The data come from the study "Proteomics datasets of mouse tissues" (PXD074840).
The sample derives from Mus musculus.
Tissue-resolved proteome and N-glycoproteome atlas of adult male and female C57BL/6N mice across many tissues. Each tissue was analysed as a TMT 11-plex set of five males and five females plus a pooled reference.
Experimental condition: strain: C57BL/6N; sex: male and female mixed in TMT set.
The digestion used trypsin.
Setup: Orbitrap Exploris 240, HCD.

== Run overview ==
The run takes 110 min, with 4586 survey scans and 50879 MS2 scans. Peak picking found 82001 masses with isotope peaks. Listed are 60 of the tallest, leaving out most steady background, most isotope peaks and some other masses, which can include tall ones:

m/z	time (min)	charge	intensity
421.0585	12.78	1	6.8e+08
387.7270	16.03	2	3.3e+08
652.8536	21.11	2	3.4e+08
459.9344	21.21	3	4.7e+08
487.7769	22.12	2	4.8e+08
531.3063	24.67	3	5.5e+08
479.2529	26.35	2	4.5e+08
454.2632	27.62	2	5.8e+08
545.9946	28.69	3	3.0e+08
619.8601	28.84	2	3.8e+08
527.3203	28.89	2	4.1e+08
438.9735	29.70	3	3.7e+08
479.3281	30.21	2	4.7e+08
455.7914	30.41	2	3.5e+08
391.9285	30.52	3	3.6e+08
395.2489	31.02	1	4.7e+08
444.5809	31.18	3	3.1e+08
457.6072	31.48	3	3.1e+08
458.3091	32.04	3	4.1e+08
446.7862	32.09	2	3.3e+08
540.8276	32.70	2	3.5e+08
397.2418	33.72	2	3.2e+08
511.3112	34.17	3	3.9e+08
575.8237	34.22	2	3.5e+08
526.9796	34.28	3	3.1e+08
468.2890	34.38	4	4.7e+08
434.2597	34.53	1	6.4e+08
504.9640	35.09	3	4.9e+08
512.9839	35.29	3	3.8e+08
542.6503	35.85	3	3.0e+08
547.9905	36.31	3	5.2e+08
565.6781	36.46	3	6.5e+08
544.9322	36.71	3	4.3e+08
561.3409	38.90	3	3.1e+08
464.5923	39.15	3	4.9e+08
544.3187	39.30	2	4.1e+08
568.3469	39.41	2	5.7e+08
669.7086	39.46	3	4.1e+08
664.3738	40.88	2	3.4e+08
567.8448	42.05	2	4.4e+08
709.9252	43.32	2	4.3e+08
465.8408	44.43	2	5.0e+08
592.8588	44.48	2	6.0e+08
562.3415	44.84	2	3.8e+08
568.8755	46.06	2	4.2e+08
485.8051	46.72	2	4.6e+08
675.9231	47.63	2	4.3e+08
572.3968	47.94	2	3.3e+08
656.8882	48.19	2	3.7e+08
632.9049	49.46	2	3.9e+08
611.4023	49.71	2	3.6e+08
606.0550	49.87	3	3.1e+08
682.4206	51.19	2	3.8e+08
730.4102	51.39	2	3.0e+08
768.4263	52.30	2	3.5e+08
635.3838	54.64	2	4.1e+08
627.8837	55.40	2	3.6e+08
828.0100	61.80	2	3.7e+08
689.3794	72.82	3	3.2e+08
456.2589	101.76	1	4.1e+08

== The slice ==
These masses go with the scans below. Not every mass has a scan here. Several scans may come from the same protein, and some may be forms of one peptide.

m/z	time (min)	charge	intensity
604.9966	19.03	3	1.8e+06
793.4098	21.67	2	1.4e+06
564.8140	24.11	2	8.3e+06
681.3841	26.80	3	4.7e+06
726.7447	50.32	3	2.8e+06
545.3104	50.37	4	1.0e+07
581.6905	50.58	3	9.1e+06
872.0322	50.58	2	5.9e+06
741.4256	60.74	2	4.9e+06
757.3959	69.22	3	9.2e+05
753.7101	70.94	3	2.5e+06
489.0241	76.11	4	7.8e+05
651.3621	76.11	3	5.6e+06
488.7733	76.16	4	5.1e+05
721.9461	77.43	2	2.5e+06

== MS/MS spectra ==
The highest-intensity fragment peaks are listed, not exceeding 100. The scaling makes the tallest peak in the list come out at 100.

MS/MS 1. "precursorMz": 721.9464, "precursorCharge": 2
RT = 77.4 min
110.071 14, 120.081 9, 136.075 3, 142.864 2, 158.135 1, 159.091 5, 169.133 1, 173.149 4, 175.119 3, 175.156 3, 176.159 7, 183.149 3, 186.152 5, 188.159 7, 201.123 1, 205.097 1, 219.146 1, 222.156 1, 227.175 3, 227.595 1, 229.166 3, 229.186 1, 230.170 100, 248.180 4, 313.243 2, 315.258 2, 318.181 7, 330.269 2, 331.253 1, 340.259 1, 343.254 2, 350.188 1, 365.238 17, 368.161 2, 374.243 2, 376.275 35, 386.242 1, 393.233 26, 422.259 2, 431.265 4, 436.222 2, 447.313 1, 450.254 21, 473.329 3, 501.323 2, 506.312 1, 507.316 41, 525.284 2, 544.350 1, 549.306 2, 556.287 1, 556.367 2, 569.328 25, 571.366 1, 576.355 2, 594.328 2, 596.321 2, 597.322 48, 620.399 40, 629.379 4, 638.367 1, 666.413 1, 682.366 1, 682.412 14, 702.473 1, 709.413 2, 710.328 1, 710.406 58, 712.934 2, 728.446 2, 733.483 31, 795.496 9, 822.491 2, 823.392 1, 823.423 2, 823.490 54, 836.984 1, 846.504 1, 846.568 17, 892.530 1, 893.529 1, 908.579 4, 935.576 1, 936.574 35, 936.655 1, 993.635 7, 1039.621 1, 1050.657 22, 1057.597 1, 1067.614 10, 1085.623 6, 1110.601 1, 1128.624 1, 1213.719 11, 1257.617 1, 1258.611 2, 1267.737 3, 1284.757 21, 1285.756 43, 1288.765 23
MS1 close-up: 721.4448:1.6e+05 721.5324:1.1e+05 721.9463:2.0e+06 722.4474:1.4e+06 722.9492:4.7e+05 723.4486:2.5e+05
Best match: [+229.1629]-YGFLLLMK[+229.1629] (99%)
Fragment matches:
120.081 imm F
136.075 imm Y
205.097 int(GF)
227.175 int(LL)
230.170 intact tag
318.181 int(GFL)
340.259 int(LLL)
365.238 a1
374.243 int(FLL)
376.275 y1
393.233 b1
422.259 a2
431.265 int(GFLL)
450.254 b2
507.316 y2
569.328 a3
597.322 b3
620.399 y3
682.412 a4
710.406 b4
712.934 p-H2O++
733.483 y4
795.496 a5
823.490 b5
846.568 y5
908.579 a6
936.574 b6
993.635 y6
1039.621 a7
1050.657 y7
1067.614 b7

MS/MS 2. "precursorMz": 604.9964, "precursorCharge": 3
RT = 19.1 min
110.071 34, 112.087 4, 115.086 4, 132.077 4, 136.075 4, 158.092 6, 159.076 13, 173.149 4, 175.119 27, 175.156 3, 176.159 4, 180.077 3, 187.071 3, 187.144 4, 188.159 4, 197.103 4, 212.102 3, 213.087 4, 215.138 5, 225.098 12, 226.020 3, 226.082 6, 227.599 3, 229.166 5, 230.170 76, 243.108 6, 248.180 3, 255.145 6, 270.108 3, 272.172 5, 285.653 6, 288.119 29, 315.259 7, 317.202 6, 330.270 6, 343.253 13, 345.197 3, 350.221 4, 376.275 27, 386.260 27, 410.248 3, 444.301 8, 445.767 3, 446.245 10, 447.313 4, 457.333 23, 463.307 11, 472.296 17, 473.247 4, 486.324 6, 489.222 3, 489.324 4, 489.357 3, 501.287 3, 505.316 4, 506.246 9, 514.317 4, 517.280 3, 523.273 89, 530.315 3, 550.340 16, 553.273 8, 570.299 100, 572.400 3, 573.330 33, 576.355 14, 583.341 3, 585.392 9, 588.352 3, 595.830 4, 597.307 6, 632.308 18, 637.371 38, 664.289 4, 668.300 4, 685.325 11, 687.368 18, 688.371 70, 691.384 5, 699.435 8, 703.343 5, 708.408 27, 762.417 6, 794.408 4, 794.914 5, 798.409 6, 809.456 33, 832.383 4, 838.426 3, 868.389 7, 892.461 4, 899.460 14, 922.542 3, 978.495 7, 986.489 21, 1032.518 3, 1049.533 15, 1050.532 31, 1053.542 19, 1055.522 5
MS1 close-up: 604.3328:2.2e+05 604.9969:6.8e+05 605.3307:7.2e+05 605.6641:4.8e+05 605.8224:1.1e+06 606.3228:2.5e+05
Best match: VK[+229.1629]QNQSTLDPNSPR (99%)
Fragment matches:
112.087 imm R-NH3
158.092 y1-NH3
175.119 y1
230.170 intact tag
255.145 y2-NH3
272.172 y2
285.653 y5++
350.221 b4++
457.333 b2
473.247 y4
553.273 y5-NH3
570.299 y5
585.392 b3
668.300 y6-NH3
685.325 y6
699.435 b4
798.409 y7
899.460 y8
986.489 y9

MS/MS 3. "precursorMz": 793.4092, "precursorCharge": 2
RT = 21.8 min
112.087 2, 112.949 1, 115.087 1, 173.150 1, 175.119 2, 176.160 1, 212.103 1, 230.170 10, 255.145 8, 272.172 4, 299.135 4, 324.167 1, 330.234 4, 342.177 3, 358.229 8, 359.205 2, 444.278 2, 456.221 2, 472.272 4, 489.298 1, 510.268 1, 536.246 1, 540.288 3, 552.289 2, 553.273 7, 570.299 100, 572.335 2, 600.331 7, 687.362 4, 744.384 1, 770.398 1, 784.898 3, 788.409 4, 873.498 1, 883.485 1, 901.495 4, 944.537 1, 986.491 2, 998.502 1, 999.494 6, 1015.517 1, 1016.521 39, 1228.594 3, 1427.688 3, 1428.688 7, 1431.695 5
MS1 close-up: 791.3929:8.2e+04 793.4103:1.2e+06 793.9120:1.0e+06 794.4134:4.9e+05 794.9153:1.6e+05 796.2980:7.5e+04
Relative to scan 2, this peptide measures about 227.16 Da lighter. The peaks in common include scan 2's y1, y2, y5 and y9. Shifted by that mass: that scan's b3 to 358.229 (b1 here), b4 to 472.272 (b2 here).
Best match: [+229.1629]-QNQSTLDPNSPR (99%)
Fragment matches:
112.087 imm R-NH3
175.119 y1
212.103 int(PN)
230.170 intact tag
255.145 y2-NH3
272.172 y2
299.135 int(PNS)
330.234 a1
342.177 y3-NH3
358.229 b1
359.205 y3
444.278 a2
456.221 y4-NH3
472.272 b2
552.289 y5-H2O
553.273 y5-NH3
570.299 y5
572.335 a3
600.331 b3
687.362 b4
770.398 b5-H2O
784.898 p-NH3++
788.409 b5
873.498 a6
883.485 b6-H2O
901.495 b6
986.491 y9
998.502 b7-H2O
999.494 b7-NH3
1016.521 b7
1228.594 y11

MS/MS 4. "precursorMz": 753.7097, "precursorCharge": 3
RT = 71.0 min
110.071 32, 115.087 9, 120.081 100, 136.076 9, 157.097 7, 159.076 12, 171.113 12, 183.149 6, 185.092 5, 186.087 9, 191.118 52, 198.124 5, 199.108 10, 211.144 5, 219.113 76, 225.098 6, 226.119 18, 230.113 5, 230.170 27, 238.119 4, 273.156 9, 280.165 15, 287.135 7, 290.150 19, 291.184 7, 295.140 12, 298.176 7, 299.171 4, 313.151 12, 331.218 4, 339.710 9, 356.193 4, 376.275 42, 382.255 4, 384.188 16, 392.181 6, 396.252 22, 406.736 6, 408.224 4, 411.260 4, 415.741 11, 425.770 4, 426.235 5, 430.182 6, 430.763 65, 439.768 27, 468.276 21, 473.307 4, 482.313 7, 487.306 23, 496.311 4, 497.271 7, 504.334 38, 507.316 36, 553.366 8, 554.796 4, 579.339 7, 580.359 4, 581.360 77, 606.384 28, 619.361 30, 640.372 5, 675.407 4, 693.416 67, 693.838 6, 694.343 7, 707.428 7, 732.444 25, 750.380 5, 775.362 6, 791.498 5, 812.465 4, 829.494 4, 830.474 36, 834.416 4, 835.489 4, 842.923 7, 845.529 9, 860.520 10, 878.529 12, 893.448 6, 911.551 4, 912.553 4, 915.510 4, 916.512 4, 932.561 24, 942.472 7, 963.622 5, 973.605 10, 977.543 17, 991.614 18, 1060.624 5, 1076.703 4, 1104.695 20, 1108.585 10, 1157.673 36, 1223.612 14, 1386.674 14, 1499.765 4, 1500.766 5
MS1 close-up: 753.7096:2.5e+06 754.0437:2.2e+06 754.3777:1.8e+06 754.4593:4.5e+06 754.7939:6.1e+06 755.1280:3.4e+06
Best match: FAASPTGQLYDMFHSVMK[+229.1629] (99%)
Fragment matches:
110.071 imm H
120.081 imm F
136.076 imm Y
157.097 int(SP-CO)
159.076 int(AS)
171.113 int(PT-CO)
185.092 int(SP)
186.087 int(GQ)
191.118 a2
199.108 int(PT)
219.113 b2
225.098 int(HS)
230.113 int(AAS)
230.170 intact tag
287.135 int(TGQ)
290.150 b3
299.171 int(GQL)
376.275 y1
384.188 int(PTGQ)
392.181 int(LYD)
406.736 y5-H2O++
415.741 y5++
497.271 int(PTGQL)
507.316 y2
554.796 y7++
606.384 y3
675.407 y4-H2O
693.416 y4
693.838 y9++
694.343 y9++ isotope
750.380 y10++
812.465 y5-H2O
830.474 y5
834.416 y12-NH3++
842.923 y12++
893.448 y13++
977.543 y6
1108.585 y7
1223.612 y8
1386.674 y9
1499.765 y10
1500.766 y10 isotope

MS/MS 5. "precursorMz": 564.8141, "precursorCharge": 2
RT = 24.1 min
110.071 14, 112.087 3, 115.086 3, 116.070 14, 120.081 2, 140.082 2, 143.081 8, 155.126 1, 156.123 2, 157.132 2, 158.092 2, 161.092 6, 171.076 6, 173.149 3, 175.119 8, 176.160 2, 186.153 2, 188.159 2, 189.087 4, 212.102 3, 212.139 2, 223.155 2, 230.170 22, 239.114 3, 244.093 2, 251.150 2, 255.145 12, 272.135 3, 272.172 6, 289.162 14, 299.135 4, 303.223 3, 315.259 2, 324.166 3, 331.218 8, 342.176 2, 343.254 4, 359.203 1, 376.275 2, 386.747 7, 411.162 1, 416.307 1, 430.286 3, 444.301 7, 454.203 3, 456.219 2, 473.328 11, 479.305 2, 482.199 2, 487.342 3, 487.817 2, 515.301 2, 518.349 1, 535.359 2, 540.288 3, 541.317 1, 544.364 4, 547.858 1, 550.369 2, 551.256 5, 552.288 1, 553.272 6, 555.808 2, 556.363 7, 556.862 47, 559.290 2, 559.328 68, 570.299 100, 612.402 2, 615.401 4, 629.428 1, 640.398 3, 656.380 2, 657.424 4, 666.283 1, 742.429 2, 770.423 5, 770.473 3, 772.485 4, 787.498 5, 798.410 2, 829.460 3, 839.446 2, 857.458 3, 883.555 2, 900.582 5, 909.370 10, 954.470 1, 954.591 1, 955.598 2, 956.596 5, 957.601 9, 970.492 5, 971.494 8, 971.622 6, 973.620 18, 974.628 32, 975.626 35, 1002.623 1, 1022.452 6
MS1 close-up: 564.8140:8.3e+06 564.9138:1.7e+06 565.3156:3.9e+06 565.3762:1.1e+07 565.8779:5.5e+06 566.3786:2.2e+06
Against scan 3, the neutral mass is about 457.19 Da lighter. Shared peaks include scan 3's y1, y2, y3 and y5. Moved by the same mass: that scan's b5 to 331.218 (b1 here), b6 to 444.301 (b2 here), b7 to 559.328 (b3 here).
Best match: [+229.1629]-TLDPNSPR (99%)
Fragment matches:
112.087 imm R-NH3
158.092 y1-NH3
175.119 y1
230.170 intact tag
255.145 y2-NH3
272.172 y2
299.135 int(PNS)
303.223 a1
331.218 b1
342.176 y3-NH3
359.203 y3
416.307 a2
444.301 b2
456.219 y4-NH3
541.317 b3-H2O
552.288 y5-H2O
553.272 y5-NH3
555.808 p-H2O++
559.328 b3
570.299 y5
656.380 b4
742.429 a5
770.423 b5
798.410 y7
829.460 a6
839.446 b6-H2O
857.458 b6

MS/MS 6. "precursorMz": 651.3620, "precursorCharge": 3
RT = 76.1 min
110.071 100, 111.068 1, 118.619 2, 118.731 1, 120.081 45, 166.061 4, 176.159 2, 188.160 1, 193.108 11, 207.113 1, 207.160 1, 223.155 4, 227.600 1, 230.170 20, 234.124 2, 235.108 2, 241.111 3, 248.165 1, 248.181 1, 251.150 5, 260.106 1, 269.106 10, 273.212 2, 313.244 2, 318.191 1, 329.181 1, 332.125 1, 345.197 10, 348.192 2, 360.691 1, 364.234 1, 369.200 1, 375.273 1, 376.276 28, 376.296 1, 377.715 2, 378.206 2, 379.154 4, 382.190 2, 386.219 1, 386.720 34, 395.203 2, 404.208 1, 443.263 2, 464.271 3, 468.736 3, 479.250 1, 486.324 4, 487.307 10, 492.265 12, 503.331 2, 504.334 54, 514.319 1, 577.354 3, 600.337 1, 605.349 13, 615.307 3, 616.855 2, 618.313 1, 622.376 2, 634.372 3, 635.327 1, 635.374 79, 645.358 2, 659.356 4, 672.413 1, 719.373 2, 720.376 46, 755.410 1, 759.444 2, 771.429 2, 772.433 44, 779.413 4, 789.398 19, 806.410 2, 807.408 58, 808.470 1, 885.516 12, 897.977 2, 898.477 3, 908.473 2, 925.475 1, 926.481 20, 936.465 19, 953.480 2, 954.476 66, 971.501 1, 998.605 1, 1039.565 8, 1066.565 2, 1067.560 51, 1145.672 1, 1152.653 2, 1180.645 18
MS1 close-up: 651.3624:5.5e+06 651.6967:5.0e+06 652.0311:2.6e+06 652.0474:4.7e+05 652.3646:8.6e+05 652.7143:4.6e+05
Best match: [+229.1629]-DFIDSFLIHMQK[+229.1629] (99%)
Fragment matches:
110.071 imm H
120.081 imm F
207.113 int(SF-CO)
223.155 int(IH-CO)
230.170 intact tag
235.108 int(SF)
241.111 int(HM-CO)
251.150 int(IH)
260.106 int(MQ)
269.106 int(HM)
318.191 y3++
345.197 b1
348.192 int(SFL)
364.234 int(LIH)
376.276 y1
378.206 y4-NH3++
382.190 int(IHM)
386.720 y4++
443.263 y5++
464.271 a2
486.324 y2-H2O
487.307 y2-NH3
492.265 b2
504.334 y2
577.354 a3
605.349 b3
616.855 y8++
635.374 y3
645.358 p-H2O+++
659.356 b9++
720.376 b4
755.410 y4-NH3
772.433 y4
779.413 a5
789.398 b5-H2O
807.408 b5
885.516 y5
926.481 a6
936.465 b6-H2O
954.476 b6
998.605 y6
1039.565 a7
1067.560 b7
1145.672 y7
1152.653 a8
1180.645 b8

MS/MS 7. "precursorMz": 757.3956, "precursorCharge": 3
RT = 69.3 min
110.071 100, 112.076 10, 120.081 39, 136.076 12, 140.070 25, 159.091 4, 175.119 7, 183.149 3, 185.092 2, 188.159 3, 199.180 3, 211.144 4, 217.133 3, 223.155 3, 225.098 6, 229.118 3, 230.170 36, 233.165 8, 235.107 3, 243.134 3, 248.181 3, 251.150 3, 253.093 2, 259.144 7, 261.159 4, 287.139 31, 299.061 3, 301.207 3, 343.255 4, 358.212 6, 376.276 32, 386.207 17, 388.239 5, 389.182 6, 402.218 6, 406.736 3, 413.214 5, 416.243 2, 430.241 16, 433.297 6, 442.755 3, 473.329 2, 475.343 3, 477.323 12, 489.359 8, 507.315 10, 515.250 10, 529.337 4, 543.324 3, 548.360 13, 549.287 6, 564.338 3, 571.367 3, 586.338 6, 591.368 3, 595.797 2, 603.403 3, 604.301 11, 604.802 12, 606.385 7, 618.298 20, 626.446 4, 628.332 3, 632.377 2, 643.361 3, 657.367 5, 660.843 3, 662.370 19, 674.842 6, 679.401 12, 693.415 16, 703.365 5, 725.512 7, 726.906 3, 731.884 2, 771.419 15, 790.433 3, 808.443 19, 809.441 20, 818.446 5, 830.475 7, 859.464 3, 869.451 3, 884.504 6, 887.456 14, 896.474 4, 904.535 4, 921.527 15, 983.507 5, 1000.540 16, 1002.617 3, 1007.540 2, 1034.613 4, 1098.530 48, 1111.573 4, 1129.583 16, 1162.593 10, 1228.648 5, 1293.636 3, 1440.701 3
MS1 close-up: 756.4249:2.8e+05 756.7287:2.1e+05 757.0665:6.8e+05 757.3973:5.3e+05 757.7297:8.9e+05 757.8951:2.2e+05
Compared with scan 4, this peptide measures about 11.06 Da heavier. Shared peaks include scan 4's y1, y2, y3, y4 and y5. Shifted by that mass: that scan's b3 to 301.207 (b1 here).
Best match: [+229.1629]-ASPTGQLYDMFHSVMK[+229.1629] (99%)
Fragment matches:
110.071 imm H
120.081 imm F
136.076 imm Y
230.170 intact tag
301.207 b1
376.276 y1
388.239 b2
406.736 y5-H2O++
507.315 y2
586.338 b4
606.385 y3
643.361 b5
693.415 y4
771.419 b6
830.475 y5
884.504 b7
1162.593 b9
1293.636 b10
1440.701 b11

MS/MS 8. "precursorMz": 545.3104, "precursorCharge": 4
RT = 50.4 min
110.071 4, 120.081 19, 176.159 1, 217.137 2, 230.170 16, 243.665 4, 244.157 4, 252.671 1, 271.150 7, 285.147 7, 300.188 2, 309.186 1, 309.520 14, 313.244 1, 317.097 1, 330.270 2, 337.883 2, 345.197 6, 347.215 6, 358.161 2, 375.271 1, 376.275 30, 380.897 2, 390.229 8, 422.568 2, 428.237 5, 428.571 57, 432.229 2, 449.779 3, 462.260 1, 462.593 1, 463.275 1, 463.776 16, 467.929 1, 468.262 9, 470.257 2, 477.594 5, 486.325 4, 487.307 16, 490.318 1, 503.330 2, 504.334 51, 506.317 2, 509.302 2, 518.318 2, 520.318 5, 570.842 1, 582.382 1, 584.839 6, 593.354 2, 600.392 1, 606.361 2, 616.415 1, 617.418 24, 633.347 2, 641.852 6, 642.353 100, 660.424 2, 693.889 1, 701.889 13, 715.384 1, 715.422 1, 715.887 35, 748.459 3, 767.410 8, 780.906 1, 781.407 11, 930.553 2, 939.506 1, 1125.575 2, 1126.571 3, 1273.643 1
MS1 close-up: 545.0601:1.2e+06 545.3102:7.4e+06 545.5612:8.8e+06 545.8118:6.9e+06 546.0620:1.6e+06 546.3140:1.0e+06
Best match: [+229.1629]-DSHK[+229.1629]LEDFMIQK[+229.1629] (99%)
Fragment matches:
110.071 imm H
120.081 imm F
230.170 intact tag
244.157 y2-NH3++
252.671 y2++
285.147 b3++
309.520 b4+++
345.197 b1
347.215 b5+++
358.161 int(LED)
376.275 y1
390.229 b6+++
428.571 b7+++
432.229 b2
463.776 b4++
477.594 b8+++
486.325 y2-H2O
487.307 y2-NH3
504.334 y2
520.318 b5++
584.839 b6++
600.392 y3-NH3
617.418 y3
633.347 b7-H2O++
642.353 b7++
715.422 int(K[+229.1629]LED)
715.887 b8++
748.459 y4
781.407 b9++

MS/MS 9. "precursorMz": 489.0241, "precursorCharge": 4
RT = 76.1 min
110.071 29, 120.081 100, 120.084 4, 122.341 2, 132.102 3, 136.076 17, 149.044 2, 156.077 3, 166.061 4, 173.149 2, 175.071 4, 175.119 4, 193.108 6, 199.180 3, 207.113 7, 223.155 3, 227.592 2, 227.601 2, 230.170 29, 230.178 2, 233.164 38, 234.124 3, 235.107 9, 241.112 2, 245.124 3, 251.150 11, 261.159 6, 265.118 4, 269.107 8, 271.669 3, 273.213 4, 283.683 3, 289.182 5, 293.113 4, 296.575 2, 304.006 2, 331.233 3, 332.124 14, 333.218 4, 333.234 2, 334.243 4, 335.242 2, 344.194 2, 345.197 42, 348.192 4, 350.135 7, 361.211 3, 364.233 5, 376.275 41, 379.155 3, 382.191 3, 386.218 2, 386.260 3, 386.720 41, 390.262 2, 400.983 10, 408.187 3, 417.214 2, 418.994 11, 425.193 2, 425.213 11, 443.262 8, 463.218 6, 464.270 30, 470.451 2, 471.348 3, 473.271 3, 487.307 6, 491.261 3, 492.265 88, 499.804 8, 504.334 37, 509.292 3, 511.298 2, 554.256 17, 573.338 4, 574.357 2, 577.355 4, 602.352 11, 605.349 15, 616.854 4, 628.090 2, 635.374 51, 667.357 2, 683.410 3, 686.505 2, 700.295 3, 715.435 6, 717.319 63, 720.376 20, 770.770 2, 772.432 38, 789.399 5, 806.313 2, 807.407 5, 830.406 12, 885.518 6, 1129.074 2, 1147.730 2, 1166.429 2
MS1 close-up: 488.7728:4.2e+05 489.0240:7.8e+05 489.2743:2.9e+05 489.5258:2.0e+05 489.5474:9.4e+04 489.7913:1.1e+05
Best match: [+229.1629]-DFIDSFLIHMQK[+229.1629] with an M+1 precursor (99%)
Fragment matches:
110.071 imm H
120.081 imm F
207.113 int(SF-CO)
223.155 int(IH-CO)
230.170 intact tag
233.164 int(FI-CO)
235.107 int(SF)
241.112 int(HM-CO)
251.150 int(IH)
261.159 int(FI)
269.107 int(HM)
332.124 int(DSF-H2O)
345.197 b1
348.192 int(SFL)
350.135 int(DSF)
364.233 int(LIH)
376.275 y1
382.191 int(IHM)
386.720 y4++
443.262 y5++
463.218 int(FIDS)
464.270 a2
487.307 y2-NH3
492.265 b2
499.804 y6++
504.334 y2
511.298 int(FLIH)
573.338 y7++
577.355 a3
605.349 b3
616.854 y8++
635.374 y3
720.376 b4
772.432 y4
789.399 b5-H2O
807.407 b5
885.518 y5

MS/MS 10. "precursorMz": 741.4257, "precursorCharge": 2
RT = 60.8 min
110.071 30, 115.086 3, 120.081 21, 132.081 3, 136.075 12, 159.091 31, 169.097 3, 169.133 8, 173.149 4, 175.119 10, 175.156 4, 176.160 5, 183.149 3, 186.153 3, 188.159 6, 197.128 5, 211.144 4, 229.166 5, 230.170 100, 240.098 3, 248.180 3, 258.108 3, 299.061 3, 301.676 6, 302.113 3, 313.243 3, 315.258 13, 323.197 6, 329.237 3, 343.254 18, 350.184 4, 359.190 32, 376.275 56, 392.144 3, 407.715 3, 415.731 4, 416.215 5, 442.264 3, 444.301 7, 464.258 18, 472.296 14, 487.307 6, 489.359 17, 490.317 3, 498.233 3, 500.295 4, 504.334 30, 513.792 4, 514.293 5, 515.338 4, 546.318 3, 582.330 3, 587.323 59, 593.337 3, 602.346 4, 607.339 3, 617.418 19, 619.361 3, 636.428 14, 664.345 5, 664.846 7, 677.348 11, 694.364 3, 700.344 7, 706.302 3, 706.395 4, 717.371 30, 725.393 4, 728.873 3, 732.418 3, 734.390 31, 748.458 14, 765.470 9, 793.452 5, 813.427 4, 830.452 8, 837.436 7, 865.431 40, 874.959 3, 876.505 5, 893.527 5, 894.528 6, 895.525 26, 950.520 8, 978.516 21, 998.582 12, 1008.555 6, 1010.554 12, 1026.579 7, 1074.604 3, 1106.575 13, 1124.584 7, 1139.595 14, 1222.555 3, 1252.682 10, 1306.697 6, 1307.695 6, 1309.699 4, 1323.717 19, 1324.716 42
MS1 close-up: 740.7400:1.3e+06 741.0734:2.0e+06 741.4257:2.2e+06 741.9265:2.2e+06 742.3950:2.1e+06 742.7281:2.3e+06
Compared with scan 8, the neutral mass is about 696.38 Da lighter. Shared peaks include scan 8's y1, y2, y3 and y4.
Best match: [+229.1629]-LEDFMIQK[+229.1629] (99%)
Fragment matches:
120.081 imm F
230.170 intact tag
315.258 a1
343.254 b1
376.275 y1
392.144 int(EDF)
444.301 a2
472.296 b2
487.307 y2-NH3
504.334 y2
587.323 b3
617.418 y3
706.395 a4
732.418 p-H2O++
734.390 b4
748.458 y4
837.436 a5
865.431 b5
895.525 y5
950.520 a6
978.516 b6
1010.554 y6
1106.575 b7
1139.595 y7
Looks chimeric with: [+229.1629]-RTDDIPVWDQEFLK[+229.1629], 3+, precursor 740.74. Ions: y2 489.359, b3 602.346, y3 636.428, b4 717.371, y4 765.470, b5 830.452, y5 893.527, y6 1008.555, b7 1026.579

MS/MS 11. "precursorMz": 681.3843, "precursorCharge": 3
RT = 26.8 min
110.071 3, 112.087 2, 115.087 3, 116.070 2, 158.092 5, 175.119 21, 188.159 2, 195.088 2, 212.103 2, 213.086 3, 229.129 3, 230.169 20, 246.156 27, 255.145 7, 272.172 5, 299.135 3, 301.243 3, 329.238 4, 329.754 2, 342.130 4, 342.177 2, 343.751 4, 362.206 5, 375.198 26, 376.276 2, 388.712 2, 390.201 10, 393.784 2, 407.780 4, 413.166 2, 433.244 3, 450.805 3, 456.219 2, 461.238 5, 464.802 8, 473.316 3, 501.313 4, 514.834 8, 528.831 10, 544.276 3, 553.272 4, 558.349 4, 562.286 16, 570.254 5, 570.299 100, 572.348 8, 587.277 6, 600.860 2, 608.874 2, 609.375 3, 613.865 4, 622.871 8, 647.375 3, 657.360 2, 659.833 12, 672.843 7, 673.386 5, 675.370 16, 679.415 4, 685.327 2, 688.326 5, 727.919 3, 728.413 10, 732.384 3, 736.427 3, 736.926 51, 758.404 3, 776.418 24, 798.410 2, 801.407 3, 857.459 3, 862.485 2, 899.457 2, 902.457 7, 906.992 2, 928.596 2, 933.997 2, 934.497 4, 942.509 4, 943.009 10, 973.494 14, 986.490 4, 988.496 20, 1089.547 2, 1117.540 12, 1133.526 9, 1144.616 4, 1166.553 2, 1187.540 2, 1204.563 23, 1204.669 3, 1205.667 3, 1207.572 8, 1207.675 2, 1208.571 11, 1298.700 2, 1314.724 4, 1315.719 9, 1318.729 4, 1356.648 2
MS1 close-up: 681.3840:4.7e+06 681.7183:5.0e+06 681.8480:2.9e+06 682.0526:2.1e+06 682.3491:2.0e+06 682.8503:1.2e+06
Relative to scan 2, this peptide measures about 229.16 Da heavier. Shared peaks include scan 2's y1, y2, y5, y6, y7, y8 and y9. Shifted by that mass, divided by the ion's charge: scan 2's b4 to 928.596, b4++ to 464.802.
Best match: [+229.1629]-VK[+229.1629]QNQSTLDPNSPR (99%)
Fragment matches:
112.087 imm R-NH3
158.092 y1-NH3
175.119 y1
212.103 int(PN)
213.086 int(DP)
230.169 intact tag
255.145 y2-NH3
272.172 y2
299.135 int(PNS)
301.243 a1
329.238 b1
342.177 y3-NH3
343.751 b2++
407.780 b3++
456.219 y4-NH3
464.802 b4++
528.831 b5++
553.272 y5-NH3
570.299 y5
572.348 b6++
613.865 b7-H2O++
622.871 b7++
679.415 b8++
685.327 y6
727.919 b9-H2O++
728.413 b9-NH3++
736.926 b9++
798.410 y7
857.459 y13++
899.457 y8
928.596 b4
986.490 y9
1356.648 y12
Looks chimeric with: [+229.1629]-C[+57.0215]ATITPDEAR, 2+, precursor 681.85. Ions: y2 246.156, y3 375.198, b2 461.238, b3 562.286, y5 587.277, b4 675.370, y6 688.326, b5 776.418, y7 801.407, y8 902.457, y9 973.494, b7 988.496, b8 1117.540

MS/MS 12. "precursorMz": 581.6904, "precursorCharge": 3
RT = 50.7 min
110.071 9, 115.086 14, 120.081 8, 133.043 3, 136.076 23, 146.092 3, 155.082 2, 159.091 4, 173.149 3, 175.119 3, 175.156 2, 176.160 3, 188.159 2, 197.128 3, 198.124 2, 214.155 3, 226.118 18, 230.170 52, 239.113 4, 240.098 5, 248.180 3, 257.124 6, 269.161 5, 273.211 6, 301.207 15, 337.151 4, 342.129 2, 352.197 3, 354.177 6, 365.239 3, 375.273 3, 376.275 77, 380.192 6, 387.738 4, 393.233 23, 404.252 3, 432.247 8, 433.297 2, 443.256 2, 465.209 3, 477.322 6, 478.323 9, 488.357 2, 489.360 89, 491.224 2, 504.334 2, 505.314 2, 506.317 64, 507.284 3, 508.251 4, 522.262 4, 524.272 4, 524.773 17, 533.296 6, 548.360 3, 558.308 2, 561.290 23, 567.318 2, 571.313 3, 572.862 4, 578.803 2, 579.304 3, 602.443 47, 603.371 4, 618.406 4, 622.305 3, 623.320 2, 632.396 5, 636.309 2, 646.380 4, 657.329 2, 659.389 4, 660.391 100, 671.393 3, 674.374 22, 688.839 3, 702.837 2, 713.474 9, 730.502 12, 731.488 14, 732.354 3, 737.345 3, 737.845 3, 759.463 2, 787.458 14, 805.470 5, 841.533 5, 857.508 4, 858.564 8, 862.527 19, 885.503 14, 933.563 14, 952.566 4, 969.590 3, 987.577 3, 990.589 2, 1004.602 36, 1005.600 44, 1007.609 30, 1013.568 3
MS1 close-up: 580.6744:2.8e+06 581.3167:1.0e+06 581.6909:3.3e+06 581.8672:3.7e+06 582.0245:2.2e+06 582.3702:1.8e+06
Best match: [+229.1629]-YLPGPQQQIIK[+229.1629] (99%)
Fragment matches:
136.076 imm Y
155.082 int(PG)
198.124 int(PQ-CO)
226.118 int(PQ)
230.170 intact tag
257.124 int(QQ)
354.177 int(PQQ)
365.239 a1
376.275 y1
380.192 int(PGPQ)
393.233 b1
478.323 a2
489.360 y2
506.317 b2
508.251 int(PGPQQ)
602.443 y3
603.371 b3
632.396 a4
636.309 int(PGPQQQ)
660.391 b4
713.474 y4-NH3
730.502 y4
841.533 y5-NH3
857.508 a6
858.564 y5
885.503 b6
969.590 y6-NH3
1013.568 b7

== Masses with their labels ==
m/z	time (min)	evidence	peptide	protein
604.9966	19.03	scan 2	VK[+229.1629]QNQSTLDPNSPR	Cyp2a12
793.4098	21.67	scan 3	[+229.1629]-QNQSTLDPNSPR	Cyp2a12
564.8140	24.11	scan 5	[+229.1629]-TLDPNSPR	Cyp2a12 (or a close relative)
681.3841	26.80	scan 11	[+229.1629]-VK[+229.1629]QNQSTLDPNSPR	Cyp2a12
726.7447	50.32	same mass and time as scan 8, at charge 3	[+229.1629]-DSHK[+229.1629]LEDFMIQK[+229.1629]	Cyp2a12
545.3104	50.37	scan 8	[+229.1629]-DSHK[+229.1629]LEDFMIQK[+229.1629]	Cyp2a12
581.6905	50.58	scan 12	[+229.1629]-YLPGPQQQIIK[+229.1629]	Cyp2a12
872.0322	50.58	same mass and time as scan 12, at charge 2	[+229.1629]-YLPGPQQQIIK[+229.1629]	Cyp2a12
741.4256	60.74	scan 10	[+229.1629]-LEDFMIQK[+229.1629]	Cyp2a12
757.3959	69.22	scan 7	[+229.1629]-ASPTGQLYDMFHSVMK[+229.1629]	Cyp2a12
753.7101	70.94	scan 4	FAASPTGQLYDMFHSVMK[+229.1629]	Cyp2a12
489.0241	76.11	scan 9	[+229.1629]-DFIDSFLIHMQK[+229.1629] with an M+1 precursor	Cyp2a12
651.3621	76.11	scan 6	[+229.1629]-DFIDSFLIHMQK[+229.1629]	Cyp2a12
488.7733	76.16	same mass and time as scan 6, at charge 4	[+229.1629]-DFIDSFLIHMQK[+229.1629]	Cyp2a12
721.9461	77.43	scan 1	[+229.1629]-YGFLLLMK[+229.1629]	Cyp2a12 (or a close relative)

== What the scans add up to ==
- Scans 1, 2, 3, 4, 5, 6, 7, 8, 9, 10, 11 and 12: 10 peptides of Cytochrome P450 2A12 (Cyp2a12, P56593). These scans cover residues 210-276 and 310-317 of its 492 residues. 2 of the peptides could also come from a close relative.